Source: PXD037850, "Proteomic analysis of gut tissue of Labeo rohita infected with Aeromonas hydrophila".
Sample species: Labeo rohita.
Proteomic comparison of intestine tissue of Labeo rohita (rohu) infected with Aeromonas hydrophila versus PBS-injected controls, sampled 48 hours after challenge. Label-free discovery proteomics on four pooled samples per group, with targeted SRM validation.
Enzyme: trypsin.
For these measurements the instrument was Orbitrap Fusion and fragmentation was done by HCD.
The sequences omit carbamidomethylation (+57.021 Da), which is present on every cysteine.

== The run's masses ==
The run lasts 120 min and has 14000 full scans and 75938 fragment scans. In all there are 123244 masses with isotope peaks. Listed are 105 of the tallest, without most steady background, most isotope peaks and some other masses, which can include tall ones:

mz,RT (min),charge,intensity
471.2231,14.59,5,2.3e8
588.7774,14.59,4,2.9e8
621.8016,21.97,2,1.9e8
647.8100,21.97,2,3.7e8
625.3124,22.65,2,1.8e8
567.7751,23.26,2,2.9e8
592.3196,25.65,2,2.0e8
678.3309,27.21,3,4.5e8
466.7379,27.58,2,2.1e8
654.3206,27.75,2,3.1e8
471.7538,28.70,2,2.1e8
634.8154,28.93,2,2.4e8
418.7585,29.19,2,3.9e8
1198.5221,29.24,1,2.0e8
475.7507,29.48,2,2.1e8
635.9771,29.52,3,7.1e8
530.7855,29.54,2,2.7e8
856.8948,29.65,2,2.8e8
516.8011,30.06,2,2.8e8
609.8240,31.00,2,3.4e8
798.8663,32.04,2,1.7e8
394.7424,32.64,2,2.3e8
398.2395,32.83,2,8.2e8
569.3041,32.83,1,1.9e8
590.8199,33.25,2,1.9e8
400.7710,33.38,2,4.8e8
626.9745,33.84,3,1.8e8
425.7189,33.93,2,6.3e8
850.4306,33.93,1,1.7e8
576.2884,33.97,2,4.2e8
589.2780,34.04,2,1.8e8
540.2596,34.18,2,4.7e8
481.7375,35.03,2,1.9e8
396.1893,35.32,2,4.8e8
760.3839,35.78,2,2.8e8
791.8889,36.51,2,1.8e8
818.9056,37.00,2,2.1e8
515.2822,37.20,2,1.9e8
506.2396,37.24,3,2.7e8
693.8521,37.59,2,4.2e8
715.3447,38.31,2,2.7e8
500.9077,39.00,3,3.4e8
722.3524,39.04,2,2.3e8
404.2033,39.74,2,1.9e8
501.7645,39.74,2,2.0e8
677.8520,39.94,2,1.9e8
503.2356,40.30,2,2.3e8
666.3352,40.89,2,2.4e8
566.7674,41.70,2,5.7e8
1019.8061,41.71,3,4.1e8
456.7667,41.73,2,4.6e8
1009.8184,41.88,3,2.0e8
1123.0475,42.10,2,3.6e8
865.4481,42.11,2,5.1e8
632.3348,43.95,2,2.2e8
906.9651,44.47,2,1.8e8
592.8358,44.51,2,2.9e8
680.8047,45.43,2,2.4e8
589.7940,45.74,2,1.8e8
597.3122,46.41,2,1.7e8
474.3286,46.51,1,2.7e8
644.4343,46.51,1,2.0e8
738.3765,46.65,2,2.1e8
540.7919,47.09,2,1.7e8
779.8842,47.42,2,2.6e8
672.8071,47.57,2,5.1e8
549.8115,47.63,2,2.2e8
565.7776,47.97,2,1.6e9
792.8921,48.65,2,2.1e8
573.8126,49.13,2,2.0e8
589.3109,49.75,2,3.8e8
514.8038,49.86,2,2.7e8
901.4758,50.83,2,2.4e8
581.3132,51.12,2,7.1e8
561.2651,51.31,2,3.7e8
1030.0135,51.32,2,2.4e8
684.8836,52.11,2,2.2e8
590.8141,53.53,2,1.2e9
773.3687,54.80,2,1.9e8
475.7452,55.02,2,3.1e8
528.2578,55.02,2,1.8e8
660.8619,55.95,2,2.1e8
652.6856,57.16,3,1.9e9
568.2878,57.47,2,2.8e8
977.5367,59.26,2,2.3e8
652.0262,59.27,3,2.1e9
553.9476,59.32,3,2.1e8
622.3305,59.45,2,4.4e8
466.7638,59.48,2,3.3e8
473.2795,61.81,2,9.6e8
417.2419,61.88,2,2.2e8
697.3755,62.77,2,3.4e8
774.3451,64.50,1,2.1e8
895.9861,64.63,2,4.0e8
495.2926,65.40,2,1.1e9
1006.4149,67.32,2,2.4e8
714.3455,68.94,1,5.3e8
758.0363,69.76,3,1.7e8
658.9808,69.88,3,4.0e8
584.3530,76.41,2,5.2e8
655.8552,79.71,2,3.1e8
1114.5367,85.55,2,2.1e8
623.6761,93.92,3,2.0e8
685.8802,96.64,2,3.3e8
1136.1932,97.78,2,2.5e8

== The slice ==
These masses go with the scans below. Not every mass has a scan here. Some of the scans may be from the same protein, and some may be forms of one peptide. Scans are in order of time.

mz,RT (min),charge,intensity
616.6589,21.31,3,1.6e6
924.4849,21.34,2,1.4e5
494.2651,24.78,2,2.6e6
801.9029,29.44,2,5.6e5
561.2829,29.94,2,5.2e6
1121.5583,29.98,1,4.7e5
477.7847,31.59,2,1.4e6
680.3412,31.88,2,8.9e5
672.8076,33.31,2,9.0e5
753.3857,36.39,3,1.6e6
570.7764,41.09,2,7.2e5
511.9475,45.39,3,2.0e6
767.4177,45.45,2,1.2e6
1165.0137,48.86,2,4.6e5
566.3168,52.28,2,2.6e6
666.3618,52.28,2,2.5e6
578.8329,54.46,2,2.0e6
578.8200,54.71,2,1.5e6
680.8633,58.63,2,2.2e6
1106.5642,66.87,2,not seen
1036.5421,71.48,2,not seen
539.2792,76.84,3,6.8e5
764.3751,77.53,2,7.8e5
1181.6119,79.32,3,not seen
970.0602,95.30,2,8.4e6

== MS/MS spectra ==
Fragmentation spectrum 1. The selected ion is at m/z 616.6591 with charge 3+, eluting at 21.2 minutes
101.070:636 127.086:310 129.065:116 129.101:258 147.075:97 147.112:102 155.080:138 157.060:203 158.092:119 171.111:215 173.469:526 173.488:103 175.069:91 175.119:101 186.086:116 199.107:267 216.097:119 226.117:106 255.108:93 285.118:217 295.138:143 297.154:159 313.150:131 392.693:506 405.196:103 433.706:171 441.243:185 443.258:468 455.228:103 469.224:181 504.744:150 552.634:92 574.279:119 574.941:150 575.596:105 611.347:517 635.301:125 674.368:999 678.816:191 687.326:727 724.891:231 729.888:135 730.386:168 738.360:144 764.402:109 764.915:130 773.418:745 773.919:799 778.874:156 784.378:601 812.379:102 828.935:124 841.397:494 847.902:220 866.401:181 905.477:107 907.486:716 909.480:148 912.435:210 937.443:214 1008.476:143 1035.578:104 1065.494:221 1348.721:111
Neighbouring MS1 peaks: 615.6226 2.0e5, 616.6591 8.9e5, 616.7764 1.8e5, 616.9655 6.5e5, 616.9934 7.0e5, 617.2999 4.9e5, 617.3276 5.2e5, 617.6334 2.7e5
Best candidate: SSQPTPSQKPAQPAPAQK
Assignment confidence: 99%
Alternative assignments: -
Protein: Ribosome-binding 1-like isoform X1 (ROHU_030648, A0A498LQ72)
Interpreted peaks: y1+ = 147.112; y4+ = 443.258; y6+ = 611.347; y9+ = 907.486; y10+ = 1035.578; y13++ = 674.368; y14++ = 724.891; y15++ = 773.418; b2+ = 175.069; y1-H2O+ = 129.101; y16-NH3++ = 828.935; b2-H2O+ = 157.060; b3-H2O+ = 285.118; a2+ = 147.075; internal-SQP-H2O = 295.138; internal-PAQ = 297.154; internal-SQP = 313.150; internal-PSQK = 441.243; immonium Q = 101.070; y15++ iso1 = 773.919

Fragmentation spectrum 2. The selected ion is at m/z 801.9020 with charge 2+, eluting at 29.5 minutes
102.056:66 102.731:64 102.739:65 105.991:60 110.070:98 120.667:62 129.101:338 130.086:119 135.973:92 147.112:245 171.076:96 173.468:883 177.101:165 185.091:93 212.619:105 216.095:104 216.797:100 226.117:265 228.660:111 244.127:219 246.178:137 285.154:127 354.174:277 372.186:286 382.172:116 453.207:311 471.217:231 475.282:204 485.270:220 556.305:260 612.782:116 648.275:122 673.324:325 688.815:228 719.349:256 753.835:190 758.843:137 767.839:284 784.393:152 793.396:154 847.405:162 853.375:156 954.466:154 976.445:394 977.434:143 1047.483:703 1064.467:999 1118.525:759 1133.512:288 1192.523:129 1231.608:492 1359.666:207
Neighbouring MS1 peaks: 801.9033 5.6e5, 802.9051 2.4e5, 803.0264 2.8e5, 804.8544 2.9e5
Best candidate: DKQLAAEQEDSAAVK
Assignment confidence: 99%
Alternative assignments: -
Protein: Ribosome-binding 1-like isoform X1 (ROHU_030648, A0A498LQ72)
Interpreted peaks: y1+ = 147.112; y2+ = 246.178; y5+ = 475.282; y7+ = 719.349; y8+ = 847.405; y9+ = 976.445; y10+ = 1047.483; y11+ = 1118.525; y12+ = 1231.608; y13+ = 1359.666; b2+ = 244.127; b3+ = 372.186; b4+ = 485.270; b5+ = 556.305; y1-H2O+ = 129.101; y1-NH3+ = 130.086; b2-H2O+ = 226.117; b3-H2O+ = 354.174; precursor-NH3++ = 793.396; immonium E = 102.056

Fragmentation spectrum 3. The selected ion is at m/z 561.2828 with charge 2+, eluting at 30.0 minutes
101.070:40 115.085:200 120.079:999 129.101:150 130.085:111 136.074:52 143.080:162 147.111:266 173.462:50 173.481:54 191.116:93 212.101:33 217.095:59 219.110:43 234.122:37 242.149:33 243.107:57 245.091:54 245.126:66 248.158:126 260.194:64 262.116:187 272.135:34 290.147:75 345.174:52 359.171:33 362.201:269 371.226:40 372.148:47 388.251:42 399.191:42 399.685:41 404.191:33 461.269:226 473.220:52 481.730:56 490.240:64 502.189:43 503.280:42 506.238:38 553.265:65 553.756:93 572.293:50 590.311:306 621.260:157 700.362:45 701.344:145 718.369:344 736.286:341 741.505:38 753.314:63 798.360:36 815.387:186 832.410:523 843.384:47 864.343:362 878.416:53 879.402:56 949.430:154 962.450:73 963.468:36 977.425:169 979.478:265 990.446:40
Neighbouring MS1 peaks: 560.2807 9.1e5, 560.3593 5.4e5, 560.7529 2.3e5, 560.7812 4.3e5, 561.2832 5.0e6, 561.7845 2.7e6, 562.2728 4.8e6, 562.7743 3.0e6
Best candidate: AAFNQEVNTK
Assignment confidence: 99%
Alternative assignments: -
Protein: Flotillin (H4Q32_002703, A0ABQ8MQH8)
Interpreted peaks: y1+ = 147.111; y2+ = 248.158; y3+ = 362.201; y4+ = 461.269; y5+ = 590.311; y6+ = 718.369; y7+ = 832.410; y8+ = 979.478; y8++ = 490.240; b2+ = 143.080; b3+ = 290.147; b4+ = 404.191; y1-H2O+ = 129.101; y1-NH3+ = 130.085; y3-NH3+ = 345.174; y5-H2O+ = 572.293; y6-H2O+ = 700.362; y6-NH3+ = 701.344; y7-NH3+ = 815.387; y8-NH3+ = 962.450; y8-NH3++ = 481.730; b3-H2O+ = 272.135; a2+ = 115.085; internal-AF-CO = 191.116; internal-AF = 219.110; internal-FN-CO = 234.122; internal-NQ = 243.107; internal-FN = 262.116; internal-NQE = 372.148; immonium Q = 101.070; immonium F = 120.079

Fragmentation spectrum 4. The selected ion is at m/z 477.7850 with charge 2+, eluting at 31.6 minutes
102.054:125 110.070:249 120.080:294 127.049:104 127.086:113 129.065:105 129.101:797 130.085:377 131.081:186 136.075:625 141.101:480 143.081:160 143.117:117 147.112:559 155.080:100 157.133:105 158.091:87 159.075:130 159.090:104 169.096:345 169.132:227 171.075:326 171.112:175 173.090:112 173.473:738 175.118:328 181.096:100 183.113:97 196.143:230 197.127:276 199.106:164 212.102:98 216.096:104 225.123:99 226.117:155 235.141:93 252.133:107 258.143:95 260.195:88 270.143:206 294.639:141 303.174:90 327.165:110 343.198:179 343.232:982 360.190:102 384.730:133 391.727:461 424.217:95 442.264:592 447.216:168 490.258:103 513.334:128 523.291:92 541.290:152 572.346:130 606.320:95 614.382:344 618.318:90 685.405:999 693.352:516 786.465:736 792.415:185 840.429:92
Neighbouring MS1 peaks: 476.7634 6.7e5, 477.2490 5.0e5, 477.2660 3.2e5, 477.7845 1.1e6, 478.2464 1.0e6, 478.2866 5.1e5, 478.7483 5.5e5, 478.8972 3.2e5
Best candidate: APTATAVPVK
Assignment confidence: 99%
Alternative assignments: -
Protein: Ribosome-binding 1-like isoform X1 (ROHU_030648, A0A498LQ72)
Interpreted peaks: y1+ = 147.112; y3+ = 343.232; y5+ = 513.334; y6+ = 614.382; y8+ = 786.465; y9++ = 442.264; b2+ = 169.096; b3+ = 270.143; y1-H2O+ = 129.101; y1-NH3+ = 130.085; y8-H2O++ = 384.730; b3-H2O+ = 252.133; b5-H2O+ = 424.217; a2+ = 141.101; internal-ATAV = 343.198; internal-PTATAV = 541.290

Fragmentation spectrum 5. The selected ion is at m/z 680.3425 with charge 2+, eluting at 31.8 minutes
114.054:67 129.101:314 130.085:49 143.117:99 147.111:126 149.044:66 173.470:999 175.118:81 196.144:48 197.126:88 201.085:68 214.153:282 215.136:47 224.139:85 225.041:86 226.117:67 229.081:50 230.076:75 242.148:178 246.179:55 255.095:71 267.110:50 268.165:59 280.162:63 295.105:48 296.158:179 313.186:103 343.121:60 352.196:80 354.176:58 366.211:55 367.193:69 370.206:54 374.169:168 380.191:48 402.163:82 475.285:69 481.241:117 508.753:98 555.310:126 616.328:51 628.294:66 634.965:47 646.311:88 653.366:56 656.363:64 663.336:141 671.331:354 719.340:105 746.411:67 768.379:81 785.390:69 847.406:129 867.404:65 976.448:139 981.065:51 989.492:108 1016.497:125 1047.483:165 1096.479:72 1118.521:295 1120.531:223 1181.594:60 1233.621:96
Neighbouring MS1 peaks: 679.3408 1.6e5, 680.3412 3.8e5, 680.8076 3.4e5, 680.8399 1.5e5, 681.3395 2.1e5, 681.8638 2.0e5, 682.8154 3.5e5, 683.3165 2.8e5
Relative to scan 2, this peptide measures about 243.12 Da lighter. Recurring here: scan 2's y1+, y2+, y5+, y8+, y9+, y10+ and y11+. Moved by the same mass: that scan's b4+ to 242.148 (b2+ here), b5+ to 313.186 (b3+ here).
Best candidate: QLAAEQEDSAAVK
Assignment confidence: 99%
Alternative assignments: -
Protein: Ribosome-binding 1-like isoform X1 (ROHU_030648, A0A498LQ72)
Interpreted peaks: y1+ = 147.111; y2+ = 246.179; y5+ = 475.285; y8+ = 847.406; y9+ = 976.448; y10+ = 1047.483; y11+ = 1118.521; b2+ = 242.148; b3+ = 313.186; y1-H2O+ = 129.101; y1-NH3+ = 130.085; b2-H2O+ = 224.139; b3-NH3+ = 296.158; b4-H2O+ = 366.211; b4-NH3+ = 367.193; b11-H2O+ = 1096.479; a2+ = 214.153; precursor-H2O++ = 671.331

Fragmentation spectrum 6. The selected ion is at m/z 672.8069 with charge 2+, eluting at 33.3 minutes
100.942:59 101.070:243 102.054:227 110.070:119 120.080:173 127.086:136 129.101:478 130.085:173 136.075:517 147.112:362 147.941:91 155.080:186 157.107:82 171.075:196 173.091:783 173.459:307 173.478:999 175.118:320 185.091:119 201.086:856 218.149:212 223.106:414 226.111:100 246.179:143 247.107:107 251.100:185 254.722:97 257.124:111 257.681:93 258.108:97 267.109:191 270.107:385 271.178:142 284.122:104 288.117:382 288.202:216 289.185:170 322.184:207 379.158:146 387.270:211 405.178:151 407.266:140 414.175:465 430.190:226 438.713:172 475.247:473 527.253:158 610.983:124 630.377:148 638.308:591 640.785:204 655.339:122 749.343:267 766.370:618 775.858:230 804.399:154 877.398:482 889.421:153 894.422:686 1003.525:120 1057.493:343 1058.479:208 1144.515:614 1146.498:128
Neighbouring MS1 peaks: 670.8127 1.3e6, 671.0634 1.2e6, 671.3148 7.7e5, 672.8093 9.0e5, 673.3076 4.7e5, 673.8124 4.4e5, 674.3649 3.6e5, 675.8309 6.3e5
Best candidate: AESYQQYGEAAK
Assignment confidence: 99%
Alternative assignments: -
Protein: Flotillin (H4Q32_002703, A0ABQ8MQH8)
Interpreted peaks: y1+ = 147.112; y2+ = 218.149; y3+ = 289.185; y5+ = 475.247; y6+ = 638.308; y7+ = 766.370; y8+ = 894.422; y9+ = 1057.493; y10+ = 1144.515; b2+ = 201.086; b3+ = 288.117; y1-H2O+ = 129.101; y1-NH3+ = 130.085; y7-NH3+ = 749.343; y8-NH3+ = 877.398; y8-H2O++ = 438.713; b3-H2O+ = 270.107; a2+ = 173.091; internal-SY-CO = 223.106; internal-SY = 251.100; internal-QQ = 257.124; internal-GEA = 258.108; internal-SYQ = 379.158; immonium Q = 101.070; immonium E = 102.054; immonium Y = 136.075

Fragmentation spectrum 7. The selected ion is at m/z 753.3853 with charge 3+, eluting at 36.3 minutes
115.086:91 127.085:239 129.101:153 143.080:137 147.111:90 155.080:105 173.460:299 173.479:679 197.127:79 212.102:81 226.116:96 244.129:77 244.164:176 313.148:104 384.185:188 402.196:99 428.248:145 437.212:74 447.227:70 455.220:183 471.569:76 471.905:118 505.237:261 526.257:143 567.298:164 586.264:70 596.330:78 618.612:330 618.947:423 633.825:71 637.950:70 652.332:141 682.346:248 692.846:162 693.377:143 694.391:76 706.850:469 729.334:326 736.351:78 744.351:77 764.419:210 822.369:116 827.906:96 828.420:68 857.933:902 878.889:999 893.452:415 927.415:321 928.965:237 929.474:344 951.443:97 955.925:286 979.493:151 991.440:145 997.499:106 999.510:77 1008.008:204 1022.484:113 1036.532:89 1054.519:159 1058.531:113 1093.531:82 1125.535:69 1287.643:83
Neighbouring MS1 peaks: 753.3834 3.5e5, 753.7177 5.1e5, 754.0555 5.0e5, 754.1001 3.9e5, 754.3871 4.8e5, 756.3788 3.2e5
Best candidate: AATGTAAPASRPTPEDAPPAPSPK
Assignment confidence: 99%
Alternative assignments: -
Protein: Ribosome-binding 1-like isoform X1 (ROHU_030648, A0A498LQ72)
Interpreted peaks: y1+ = 147.111; y2+ = 244.164; y4+ = 428.248; y6+ = 596.330; y8+ = 764.419; y13++ = 652.332; y17++ = 857.933; y18++ = 893.452; y19++ = 928.965; y20++ = 979.493; y21++ = 1008.008; y22++ = 1058.531; b2+ = 143.080; b3+ = 244.129; b5+ = 402.196; y1-H2O+ = 129.101; b3-H2O+ = 226.116; b5-H2O+ = 384.185; b6-H2O+ = 455.220; b7-H2O+ = 526.257; a2+ = 115.086; y19++ iso1 = 929.474

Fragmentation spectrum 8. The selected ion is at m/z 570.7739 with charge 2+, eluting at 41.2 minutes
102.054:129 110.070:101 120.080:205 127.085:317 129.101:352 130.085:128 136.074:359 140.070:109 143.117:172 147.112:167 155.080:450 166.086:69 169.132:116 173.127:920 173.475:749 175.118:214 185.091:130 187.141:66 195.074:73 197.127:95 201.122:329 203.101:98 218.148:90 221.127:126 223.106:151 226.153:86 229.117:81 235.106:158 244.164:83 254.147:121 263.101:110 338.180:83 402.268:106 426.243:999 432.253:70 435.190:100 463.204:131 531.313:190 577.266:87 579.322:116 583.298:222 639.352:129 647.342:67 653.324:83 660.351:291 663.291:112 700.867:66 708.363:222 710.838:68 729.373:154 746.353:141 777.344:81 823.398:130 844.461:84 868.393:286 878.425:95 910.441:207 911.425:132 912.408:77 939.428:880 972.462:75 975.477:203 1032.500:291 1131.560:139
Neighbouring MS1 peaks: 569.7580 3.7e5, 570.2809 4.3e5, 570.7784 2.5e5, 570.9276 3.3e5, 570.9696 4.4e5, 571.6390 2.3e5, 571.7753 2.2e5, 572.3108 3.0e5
Best candidate: ETSYEEAIAK
Assignment confidence: 50%
Alternative assignments: ETSYEEALAK (50%)
Protein: Ribosome-binding 1-like isoform X1 (ROHU_030648, A0A498LQ72)
Interpreted peaks for the first candidate: y1+ = 147.112; y2+ = 218.148; y4+ = 402.268; y5+ = 531.313; y6+ = 660.351; y8+ = 910.441; y1-H2O+ = 129.101; y1-NH3+ = 130.085; y2-NH3+ = 201.122; a1+ = 102.054; a2+ = 203.101; immonium Y = 136.074

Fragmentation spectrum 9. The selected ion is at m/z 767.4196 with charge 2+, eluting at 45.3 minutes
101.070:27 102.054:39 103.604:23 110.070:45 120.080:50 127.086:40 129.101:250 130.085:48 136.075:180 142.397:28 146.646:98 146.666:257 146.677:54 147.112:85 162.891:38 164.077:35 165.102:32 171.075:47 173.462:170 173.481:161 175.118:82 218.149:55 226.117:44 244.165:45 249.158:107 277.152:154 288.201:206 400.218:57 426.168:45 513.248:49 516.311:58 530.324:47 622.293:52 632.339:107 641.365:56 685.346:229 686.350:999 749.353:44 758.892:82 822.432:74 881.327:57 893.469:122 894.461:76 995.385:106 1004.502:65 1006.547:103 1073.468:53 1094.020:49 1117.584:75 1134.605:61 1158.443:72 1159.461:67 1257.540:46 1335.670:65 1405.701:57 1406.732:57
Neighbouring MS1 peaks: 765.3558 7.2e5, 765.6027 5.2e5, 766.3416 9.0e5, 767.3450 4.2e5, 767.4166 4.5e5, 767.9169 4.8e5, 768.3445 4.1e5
Best candidate: KAEAQLAYELQAAK
Assignment confidence: 99%
Alternative assignments: -
Protein: Flotillin (H4Q32_002703, A0ABQ8MQH8)
Interpreted peaks: y1+ = 147.112; y2+ = 218.149; y5+ = 530.324; y7+ = 822.432; y8+ = 893.469; y9+ = 1006.547; y10+ = 1134.605; b4+ = 400.218; b6+ = 641.365; b9+ = 1004.502; b10+ = 1117.584; y1-H2O+ = 129.101; y1-NH3+ = 130.085; b13-H2O++ = 685.346; precursor-NH3++ = 758.892; immonium Q = 101.070; immonium E = 102.054; immonium Y = 136.075

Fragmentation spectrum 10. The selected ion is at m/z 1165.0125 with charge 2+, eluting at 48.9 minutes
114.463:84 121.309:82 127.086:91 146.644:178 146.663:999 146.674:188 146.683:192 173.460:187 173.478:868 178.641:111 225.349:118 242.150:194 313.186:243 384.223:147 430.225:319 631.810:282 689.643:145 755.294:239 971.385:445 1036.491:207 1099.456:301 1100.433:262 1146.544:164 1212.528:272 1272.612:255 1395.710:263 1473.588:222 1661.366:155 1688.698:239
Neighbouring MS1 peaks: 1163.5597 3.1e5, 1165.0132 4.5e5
Best candidate: LQAAQESQCTLQSECEQYR
Assignment confidence: 90%
Alternative assignments: -
Protein: Ribosome-binding 1-like isoform X1 (ROHU_030648, A0A498LQ72)
Interpreted peaks: y7+ = 971.385; y8+ = 1099.456; y9+ = 1212.528; y13+ = 1688.698; b2+ = 242.150; b3+ = 313.186; b4+ = 384.223; internal-TLQS = 430.225

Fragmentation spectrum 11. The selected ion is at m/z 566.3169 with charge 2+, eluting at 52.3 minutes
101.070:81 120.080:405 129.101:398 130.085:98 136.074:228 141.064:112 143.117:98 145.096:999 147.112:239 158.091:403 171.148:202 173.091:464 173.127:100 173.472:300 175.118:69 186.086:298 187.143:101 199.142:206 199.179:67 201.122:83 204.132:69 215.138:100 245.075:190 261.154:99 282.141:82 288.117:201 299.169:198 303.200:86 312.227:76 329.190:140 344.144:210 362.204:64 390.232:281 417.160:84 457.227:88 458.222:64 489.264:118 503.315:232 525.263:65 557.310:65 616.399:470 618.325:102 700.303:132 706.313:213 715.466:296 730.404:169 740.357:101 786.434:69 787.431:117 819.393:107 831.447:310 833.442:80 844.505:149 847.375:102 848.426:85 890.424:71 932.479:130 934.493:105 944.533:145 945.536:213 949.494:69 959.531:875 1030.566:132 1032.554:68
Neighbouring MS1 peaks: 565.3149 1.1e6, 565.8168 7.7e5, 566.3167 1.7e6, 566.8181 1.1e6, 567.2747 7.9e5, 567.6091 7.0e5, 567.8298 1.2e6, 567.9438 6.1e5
Best candidate: TADEVLISGVK
Assignment confidence: 99%
Alternative assignments: -
Protein: Ribosome-binding 1-like isoform X1 (ROHU_030648, A0A498LQ72)
Interpreted peaks: y1+ = 147.112; y3+ = 303.200; y4+ = 390.232; y5+ = 503.315; y6+ = 616.399; y7+ = 715.466; y8+ = 844.505; y9+ = 959.531; y10+ = 1030.566; b2+ = 173.091; b3+ = 288.117; b4+ = 417.160; y1-H2O+ = 129.101; y1-NH3+ = 130.085; a2+ = 145.096; precursor-H2O++ = 557.310; internal-DEV = 344.144; internal-DEVL = 457.227

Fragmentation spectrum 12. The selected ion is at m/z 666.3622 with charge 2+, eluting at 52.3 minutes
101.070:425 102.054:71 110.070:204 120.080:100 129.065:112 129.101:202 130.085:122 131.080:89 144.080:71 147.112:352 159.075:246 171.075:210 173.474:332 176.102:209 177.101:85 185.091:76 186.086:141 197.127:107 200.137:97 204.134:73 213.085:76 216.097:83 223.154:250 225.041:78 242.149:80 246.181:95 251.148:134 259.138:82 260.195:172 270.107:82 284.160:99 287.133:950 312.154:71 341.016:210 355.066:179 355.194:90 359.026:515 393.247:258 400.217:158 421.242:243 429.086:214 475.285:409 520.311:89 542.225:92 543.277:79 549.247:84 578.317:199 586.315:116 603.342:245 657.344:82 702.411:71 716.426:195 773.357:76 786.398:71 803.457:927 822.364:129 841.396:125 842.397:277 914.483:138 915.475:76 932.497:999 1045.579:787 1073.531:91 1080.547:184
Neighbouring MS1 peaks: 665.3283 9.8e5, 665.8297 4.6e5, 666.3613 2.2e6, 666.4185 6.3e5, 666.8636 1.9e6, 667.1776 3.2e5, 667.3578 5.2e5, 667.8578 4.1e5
Best candidate: TGQLESLQSQLK
Assignment confidence: 99%
Alternative assignments: -
Protein: Ribosome-binding 1-like isoform X1 (ROHU_030648, A0A498LQ72)
Interpreted peaks: y1+ = 147.112; y2+ = 260.195; y4+ = 475.285; y5+ = 603.342; y6+ = 716.426; y7+ = 803.457; y8+ = 932.497; y9+ = 1045.579; b2+ = 159.075; b3+ = 287.133; b4+ = 400.217; y1-H2O+ = 129.101; y1-NH3+ = 130.085; y5-NH3+ = 586.315; y8-H2O+ = 914.483; y8-NH3+ = 915.475; y10-H2O++ = 578.317; b3-NH3+ = 270.107; a2+ = 131.080; a3+ = 259.138; internal-GQ = 186.086; internal-QS = 216.097; internal-QL = 242.149; immonium Q = 101.070; immonium E = 102.054

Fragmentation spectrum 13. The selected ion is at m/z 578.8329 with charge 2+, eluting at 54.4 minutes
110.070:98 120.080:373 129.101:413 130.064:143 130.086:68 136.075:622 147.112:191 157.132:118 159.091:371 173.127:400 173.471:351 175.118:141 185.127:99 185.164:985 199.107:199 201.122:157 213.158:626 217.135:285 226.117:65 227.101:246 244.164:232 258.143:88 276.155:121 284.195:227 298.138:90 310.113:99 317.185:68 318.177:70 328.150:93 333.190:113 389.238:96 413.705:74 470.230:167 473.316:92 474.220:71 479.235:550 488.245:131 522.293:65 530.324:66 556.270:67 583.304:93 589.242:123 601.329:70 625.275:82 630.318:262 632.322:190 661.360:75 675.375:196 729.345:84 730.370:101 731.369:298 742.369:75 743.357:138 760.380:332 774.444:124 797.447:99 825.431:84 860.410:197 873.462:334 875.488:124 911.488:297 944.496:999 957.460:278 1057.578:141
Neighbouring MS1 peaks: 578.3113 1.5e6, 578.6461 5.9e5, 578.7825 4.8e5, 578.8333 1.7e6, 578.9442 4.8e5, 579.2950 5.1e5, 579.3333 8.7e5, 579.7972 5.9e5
Best candidate: VLALQDQLEK
Assignment confidence: 99%
Alternative assignments: -
Protein: Ribosome-binding 1-like isoform X1 (ROHU_030648, A0A498LQ72)
Interpreted peaks: y1+ = 147.112; y2+ = 276.155; y3+ = 389.238; y5+ = 632.322; y6+ = 760.380; y7+ = 873.462; y8+ = 944.496; y9+ = 1057.578; b2+ = 213.158; b3+ = 284.195; y1-H2O+ = 129.101; y1-NH3+ = 130.086; y2-H2O+ = 258.143; y6-H2O+ = 742.369; y6-NH3+ = 743.357; a2+ = 185.164
Another precursor seems to contribute: SLPETPAEWK/2 at m/z 579.29, with b2+ = 201.122; y2+ = 333.190; y5+ = 630.318; y6+ = 731.369; y7+ = 860.410; y8+ = 957.460

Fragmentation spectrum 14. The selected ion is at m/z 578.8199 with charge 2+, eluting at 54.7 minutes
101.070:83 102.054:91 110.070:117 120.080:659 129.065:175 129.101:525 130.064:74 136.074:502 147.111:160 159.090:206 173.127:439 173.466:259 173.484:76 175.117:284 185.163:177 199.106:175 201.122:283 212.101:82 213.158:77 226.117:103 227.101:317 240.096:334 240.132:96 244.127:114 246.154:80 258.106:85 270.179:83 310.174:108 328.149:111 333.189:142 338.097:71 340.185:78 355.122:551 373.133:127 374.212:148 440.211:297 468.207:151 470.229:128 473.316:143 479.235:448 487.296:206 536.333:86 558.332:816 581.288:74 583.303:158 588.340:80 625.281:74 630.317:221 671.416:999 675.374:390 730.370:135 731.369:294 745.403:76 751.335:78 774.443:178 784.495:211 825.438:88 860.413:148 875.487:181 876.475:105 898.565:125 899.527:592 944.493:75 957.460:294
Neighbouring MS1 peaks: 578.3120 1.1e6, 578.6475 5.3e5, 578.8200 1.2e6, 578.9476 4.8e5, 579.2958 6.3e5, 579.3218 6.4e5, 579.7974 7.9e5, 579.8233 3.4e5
Best candidate: EQDIIALQAR
Assignment confidence: 99%
Alternative assignments: -
Protein: Ribosome-binding 1-like isoform X1 (ROHU_030648, A0A498LQ72)
Interpreted peaks: y1+ = 175.117; y2+ = 246.154; y3+ = 374.212; y4+ = 487.296; y5+ = 558.332; y6+ = 671.416; y7+ = 784.495; y8+ = 899.527; b2+ = 258.106; b3+ = 373.133; b2-H2O+ = 240.096; b3-H2O+ = 355.122; b4-H2O+ = 468.207; b5-H2O+ = 581.288; a1+ = 102.054; immonium Q = 101.070
Another precursor seems to contribute: SLPETPAEWK/2 at m/z 579.29, with y1+ = 147.111; b2+ = 201.122; y2+ = 333.189; y5+ = 630.317; y6+ = 731.369; y7+ = 860.413; y8+ = 957.460

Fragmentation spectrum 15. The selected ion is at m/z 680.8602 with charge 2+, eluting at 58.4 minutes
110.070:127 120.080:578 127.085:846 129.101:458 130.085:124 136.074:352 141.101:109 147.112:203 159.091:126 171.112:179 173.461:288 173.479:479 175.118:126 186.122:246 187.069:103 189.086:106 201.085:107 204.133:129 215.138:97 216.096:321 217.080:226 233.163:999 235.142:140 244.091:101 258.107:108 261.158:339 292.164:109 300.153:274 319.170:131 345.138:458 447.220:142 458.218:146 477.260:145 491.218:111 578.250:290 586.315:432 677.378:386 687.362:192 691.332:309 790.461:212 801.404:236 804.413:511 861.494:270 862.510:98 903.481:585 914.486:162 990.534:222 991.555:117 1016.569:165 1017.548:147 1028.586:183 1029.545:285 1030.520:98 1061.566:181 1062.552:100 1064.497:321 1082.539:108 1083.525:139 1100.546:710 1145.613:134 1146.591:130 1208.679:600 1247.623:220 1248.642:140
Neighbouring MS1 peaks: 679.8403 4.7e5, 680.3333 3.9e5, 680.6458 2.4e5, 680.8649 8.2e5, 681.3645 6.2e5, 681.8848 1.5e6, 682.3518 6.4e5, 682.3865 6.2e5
Best candidate: TNEIVILSGDGSR
Assignment confidence: 99%
Alternative assignments: -
Protein: a variant or close relative of Flotillin (H4Q32_002703, A0ABQ8MQH8)
Interpreted peaks: y1+ = 175.118; y3+ = 319.170; y5+ = 491.218; y6+ = 578.250; y7+ = 691.332; y8+ = 804.413; y9+ = 903.481; y10+ = 1016.569; y11+ = 1145.613; b2+ = 216.096; b3+ = 345.138; b4+ = 458.218; b11-NH3+ = 1082.539

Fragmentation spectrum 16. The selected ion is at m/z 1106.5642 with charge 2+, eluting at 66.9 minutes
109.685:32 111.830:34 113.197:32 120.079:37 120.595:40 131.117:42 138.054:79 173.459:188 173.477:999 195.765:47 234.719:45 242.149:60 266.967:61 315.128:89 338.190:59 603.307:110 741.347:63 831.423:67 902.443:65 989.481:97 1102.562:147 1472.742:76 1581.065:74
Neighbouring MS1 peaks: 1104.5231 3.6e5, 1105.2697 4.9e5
Best candidate: LQGEQALNQQLSAEVEQAQK
Assignment confidence: 90%
Alternative assignments: -
Protein: Ribosome-binding 1-like isoform X1 (ROHU_030648, A0A498LQ72)
Interpreted peaks: y5+ = 603.307; y7+ = 831.423; y8+ = 902.443; y9+ = 989.481; y10+ = 1102.562; y13+ = 1472.742; b2+ = 242.149; internal-QGE = 315.128

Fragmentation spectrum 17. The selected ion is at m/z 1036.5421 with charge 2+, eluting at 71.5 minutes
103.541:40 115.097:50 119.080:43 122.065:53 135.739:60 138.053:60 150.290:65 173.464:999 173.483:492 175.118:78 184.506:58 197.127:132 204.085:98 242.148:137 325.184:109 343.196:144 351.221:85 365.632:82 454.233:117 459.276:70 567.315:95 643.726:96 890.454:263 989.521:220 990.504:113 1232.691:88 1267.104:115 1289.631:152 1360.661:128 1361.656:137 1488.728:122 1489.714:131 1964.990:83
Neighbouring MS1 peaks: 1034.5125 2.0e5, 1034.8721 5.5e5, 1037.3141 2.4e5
Best candidate: QLTQLQANWVSSEQALQK
Assignment confidence: 90%
Alternative assignments: -
Protein: Ribosome-binding 1-like isoform X1 (ROHU_030648, A0A498LQ72)
Interpreted peaks: y8+ = 890.454; y9+ = 989.521; y11+ = 1289.631; y12+ = 1360.661; y13+ = 1488.728; b2+ = 242.148; b3+ = 343.196; b3-H2O+ = 325.184; b4-NH3+ = 454.233; b5-NH3+ = 567.315; y12+ iso1 = 1361.656

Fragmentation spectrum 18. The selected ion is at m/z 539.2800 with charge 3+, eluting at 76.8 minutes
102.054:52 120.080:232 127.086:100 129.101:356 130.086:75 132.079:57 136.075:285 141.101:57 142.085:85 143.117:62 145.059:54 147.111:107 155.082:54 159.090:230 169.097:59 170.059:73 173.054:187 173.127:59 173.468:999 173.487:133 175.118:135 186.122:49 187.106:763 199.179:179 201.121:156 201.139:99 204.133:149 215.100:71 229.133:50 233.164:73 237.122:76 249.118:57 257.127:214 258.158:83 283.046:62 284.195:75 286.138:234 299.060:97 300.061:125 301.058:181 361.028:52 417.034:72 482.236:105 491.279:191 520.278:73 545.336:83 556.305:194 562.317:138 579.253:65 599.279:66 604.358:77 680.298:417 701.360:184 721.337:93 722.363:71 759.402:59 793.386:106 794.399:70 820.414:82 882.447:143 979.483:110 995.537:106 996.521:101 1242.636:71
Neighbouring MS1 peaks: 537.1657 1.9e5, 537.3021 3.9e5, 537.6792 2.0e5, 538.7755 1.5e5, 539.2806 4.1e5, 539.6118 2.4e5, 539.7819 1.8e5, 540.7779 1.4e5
Best candidate: DVYDKLDYLSSLGK
Assignment confidence: 99%
Alternative assignments: -
Protein: a variant or close relative of Flotillin (H4Q32_002703, A0ABQ8MQH8)
Interpreted peaks: y1+ = 147.111; y2+ = 204.133; y5+ = 491.279; y6+ = 604.358; y8+ = 882.447; y9+ = 995.537; y10++ = 562.317; y12++ = 701.360; b2+ = 215.100; y1-H2O+ = 129.101; y1-NH3+ = 130.086; y2-H2O+ = 186.122; a2+ = 187.106; immonium Y = 136.075

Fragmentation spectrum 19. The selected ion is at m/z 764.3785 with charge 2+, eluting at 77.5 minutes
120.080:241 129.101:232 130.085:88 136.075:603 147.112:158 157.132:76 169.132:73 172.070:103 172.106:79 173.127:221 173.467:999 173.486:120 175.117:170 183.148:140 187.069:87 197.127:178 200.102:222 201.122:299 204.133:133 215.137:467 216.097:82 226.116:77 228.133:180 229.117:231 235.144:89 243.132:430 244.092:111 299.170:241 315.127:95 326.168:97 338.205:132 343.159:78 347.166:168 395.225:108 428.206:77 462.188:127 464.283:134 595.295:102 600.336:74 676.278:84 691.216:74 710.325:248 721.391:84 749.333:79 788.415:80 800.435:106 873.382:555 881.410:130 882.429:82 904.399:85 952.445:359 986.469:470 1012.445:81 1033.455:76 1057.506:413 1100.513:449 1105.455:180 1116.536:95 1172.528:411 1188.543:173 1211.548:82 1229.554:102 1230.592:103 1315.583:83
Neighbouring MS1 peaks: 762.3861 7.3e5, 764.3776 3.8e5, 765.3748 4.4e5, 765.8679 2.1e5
Best candidate: ELLGYACEQFLGK
Assignment confidence: 99%
Alternative assignments: -
Protein: Flotillin (H4Q32_002703, A0ABQ8MQH8)
Interpreted peaks: y1+ = 147.112; y2+ = 204.133; y4+ = 464.283; y6+ = 721.391; y7+ = 881.410; y8+ = 952.445; y10+ = 1172.528; b2+ = 243.132; b10+ = 1211.548; y1-H2O+ = 129.101; y1-NH3+ = 130.085; b3-H2O+ = 338.205; b4-H2O+ = 395.225; a2+ = 215.137; immonium F = 120.080; immonium Y = 136.075

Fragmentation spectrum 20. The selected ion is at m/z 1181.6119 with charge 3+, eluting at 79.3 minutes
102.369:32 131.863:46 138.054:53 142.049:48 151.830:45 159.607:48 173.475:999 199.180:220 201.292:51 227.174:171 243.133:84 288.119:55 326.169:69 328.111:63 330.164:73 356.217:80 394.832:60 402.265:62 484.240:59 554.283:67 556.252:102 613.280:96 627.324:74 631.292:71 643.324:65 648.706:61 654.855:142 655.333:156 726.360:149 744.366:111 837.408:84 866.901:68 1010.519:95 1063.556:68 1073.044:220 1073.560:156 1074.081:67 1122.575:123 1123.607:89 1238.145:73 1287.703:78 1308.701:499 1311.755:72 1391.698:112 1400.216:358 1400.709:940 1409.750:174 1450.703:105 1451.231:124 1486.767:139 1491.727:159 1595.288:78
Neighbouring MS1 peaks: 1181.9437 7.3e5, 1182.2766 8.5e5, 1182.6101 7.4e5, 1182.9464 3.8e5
Best candidate: LLESEATPEVTEVPAEHSTLTPPALEQEAALAAK
Assignment confidence: 90%
Alternative assignments: -
Protein: Ribosome-binding 1-like isoform X1 (ROHU_030648, A0A498LQ72)
Interpreted peaks: y4+ = 402.265; y13+ = 1308.701; y13++ = 654.855; y14+ = 1409.750; y21++ = 1073.044; y22++ = 1122.575; y27++ = 1400.216; b2+ = 227.174; b3+ = 356.217; b6+ = 643.324; b7+ = 744.366; y27-NH3++ = 1391.698; b5-H2O+ = 554.283; b7-H2O+ = 726.360; b28-NH3++ = 1491.727; a2+ = 199.180; internal-PEV = 326.169; internal-LES = 330.164; internal-PEVTE = 556.252; y27++ iso1 = 1400.709

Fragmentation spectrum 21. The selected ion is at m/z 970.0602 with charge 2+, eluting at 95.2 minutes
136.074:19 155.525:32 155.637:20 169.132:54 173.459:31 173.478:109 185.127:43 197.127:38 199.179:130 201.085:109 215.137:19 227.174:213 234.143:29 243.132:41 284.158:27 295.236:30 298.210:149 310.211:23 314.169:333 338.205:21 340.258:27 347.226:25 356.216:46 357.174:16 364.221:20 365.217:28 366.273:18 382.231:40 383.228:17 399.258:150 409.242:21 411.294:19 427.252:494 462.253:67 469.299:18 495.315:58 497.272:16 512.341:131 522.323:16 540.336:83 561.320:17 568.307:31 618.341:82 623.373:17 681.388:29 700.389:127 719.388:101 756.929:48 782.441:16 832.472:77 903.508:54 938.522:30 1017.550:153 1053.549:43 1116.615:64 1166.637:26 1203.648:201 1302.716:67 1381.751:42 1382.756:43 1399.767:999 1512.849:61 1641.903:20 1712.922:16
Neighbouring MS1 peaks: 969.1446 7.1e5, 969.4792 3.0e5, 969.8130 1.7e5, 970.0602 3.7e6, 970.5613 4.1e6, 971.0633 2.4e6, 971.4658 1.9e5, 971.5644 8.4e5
Best candidate: LLAELPVSVNALTGVDLSK
Assignment confidence: 99%
Alternative assignments: -
Protein: Flotillin (H4Q32_002703, A0ABQ8MQH8)
Interpreted peaks: y2+ = 234.143; y3+ = 347.226; y4+ = 462.253; y5+ = 561.320; y6+ = 618.341; y7+ = 719.388; y8+ = 832.472; y9+ = 903.508; y10+ = 1017.550; y11+ = 1116.615; y12+ = 1203.648; y13+ = 1302.716; y14+ = 1399.767; y14++ = 700.389; y15+ = 1512.849; y15++ = 756.929; y16+ = 1641.903; y17+ = 1712.922; b2+ = 227.174; b3+ = 298.210; b4+ = 427.252; b5+ = 540.336; y14-H2O+ = 1381.751; b4-H2O+ = 409.242; b5-H2O+ = 522.323; a2+ = 199.179; a4+ = 399.258; a5+ = 512.341; internal-PV-CO = 169.132; internal-LA = 185.127; internal-PV = 197.127; internal-AE = 201.085; internal-LT = 215.137; internal-EL = 243.132; internal-PVS = 284.158; internal-LPV = 310.211; internal-LAE = 314.169; internal-PVSV = 383.228; internal-PVSVNA = 568.307; y14-H2O+ iso1 = 1382.756

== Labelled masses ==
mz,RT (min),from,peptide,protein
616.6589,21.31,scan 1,SSQPTPSQKPAQPAPAQK,Ribosome-binding 1-like isoform X1 (A0A498LQ72)
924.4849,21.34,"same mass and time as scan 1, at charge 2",SSQPTPSQKPAQPAPAQK,Ribosome-binding 1-like isoform X1 (A0A498LQ72)
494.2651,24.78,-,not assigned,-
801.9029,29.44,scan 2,DKQLAAEQEDSAAVK,Ribosome-binding 1-like isoform X1 (A0A498LQ72)
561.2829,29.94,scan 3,AAFNQEVNTK,Flotillin (A0ABQ8MQH8)
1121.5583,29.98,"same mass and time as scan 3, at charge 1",AAFNQEVNTK,Flotillin (A0ABQ8MQH8)
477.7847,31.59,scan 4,APTATAVPVK,Ribosome-binding 1-like isoform X1 (A0A498LQ72)
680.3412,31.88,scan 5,QLAAEQEDSAAVK,Ribosome-binding 1-like isoform X1 (A0A498LQ72)
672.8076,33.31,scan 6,AESYQQYGEAAK,Flotillin (A0ABQ8MQH8)
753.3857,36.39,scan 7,AATGTAAPASRPTPEDAPPAPSPK,Ribosome-binding 1-like isoform X1 (A0A498LQ72)
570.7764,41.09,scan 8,ETSYEEAIAK (I or L uncertain),Ribosome-binding 1-like isoform X1 (A0A498LQ72)
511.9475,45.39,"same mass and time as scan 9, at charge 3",KAEAQLAYELQAAK,Flotillin (A0ABQ8MQH8)
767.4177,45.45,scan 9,KAEAQLAYELQAAK,Flotillin (A0ABQ8MQH8)
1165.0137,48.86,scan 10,LQAAQESQCTLQSECEQYR,Ribosome-binding 1-like isoform X1 (A0A498LQ72)
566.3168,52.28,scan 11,TADEVLISGVK,Ribosome-binding 1-like isoform X1 (A0A498LQ72)
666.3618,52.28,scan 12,TGQLESLQSQLK,Ribosome-binding 1-like isoform X1 (A0A498LQ72)
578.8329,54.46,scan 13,VLALQDQLEK,Ribosome-binding 1-like isoform X1 (A0A498LQ72)
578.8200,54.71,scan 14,EQDIIALQAR,Ribosome-binding 1-like isoform X1 (A0A498LQ72)
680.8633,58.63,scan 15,TNEIVILSGDGSR,a variant or close relative of Flotillin (A0ABQ8MQH8)
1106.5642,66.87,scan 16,LQGEQALNQQLSAEVEQAQK,Ribosome-binding 1-like isoform X1 (A0A498LQ72)
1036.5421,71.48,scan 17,QLTQLQANWVSSEQALQK,Ribosome-binding 1-like isoform X1 (A0A498LQ72)
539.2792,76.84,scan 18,DVYDKLDYLSSLGK,a variant or close relative of Flotillin (A0ABQ8MQH8)
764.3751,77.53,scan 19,ELLGYACEQFLGK,Flotillin (A0ABQ8MQH8)
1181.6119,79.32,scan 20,LLESEATPEVTEVPAEHSTLTPPALEQEAALAAK,Ribosome-binding 1-like isoform X1 (A0A498LQ72)
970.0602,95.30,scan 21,LLAELPVSVNALTGVDLSK,Flotillin (A0ABQ8MQH8)

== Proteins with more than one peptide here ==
- Scans 1, 2, 4, 5, 7, 8, 10, 11, 12, 13, 14, 16, 17 and 20: 14 peptides of Ribosome-binding 1-like isoform X1 (ROHU_030648, A0A498LQ72). These scans cover residues 188-198, 425-434, 474-507, 515-532, 812-835, 879-888, 981-995, 1027-1036, 1055-1064, 1140-1157, 1208-1219, 1422-1440 and 1544-1563 of its 1648 residues.
- Scans 3, 6, 9, 15, 18, 19 and 21: 7 peptides of Flotillin (H4Q32_002703, A0ABQ8MQH8) or of its close relatives.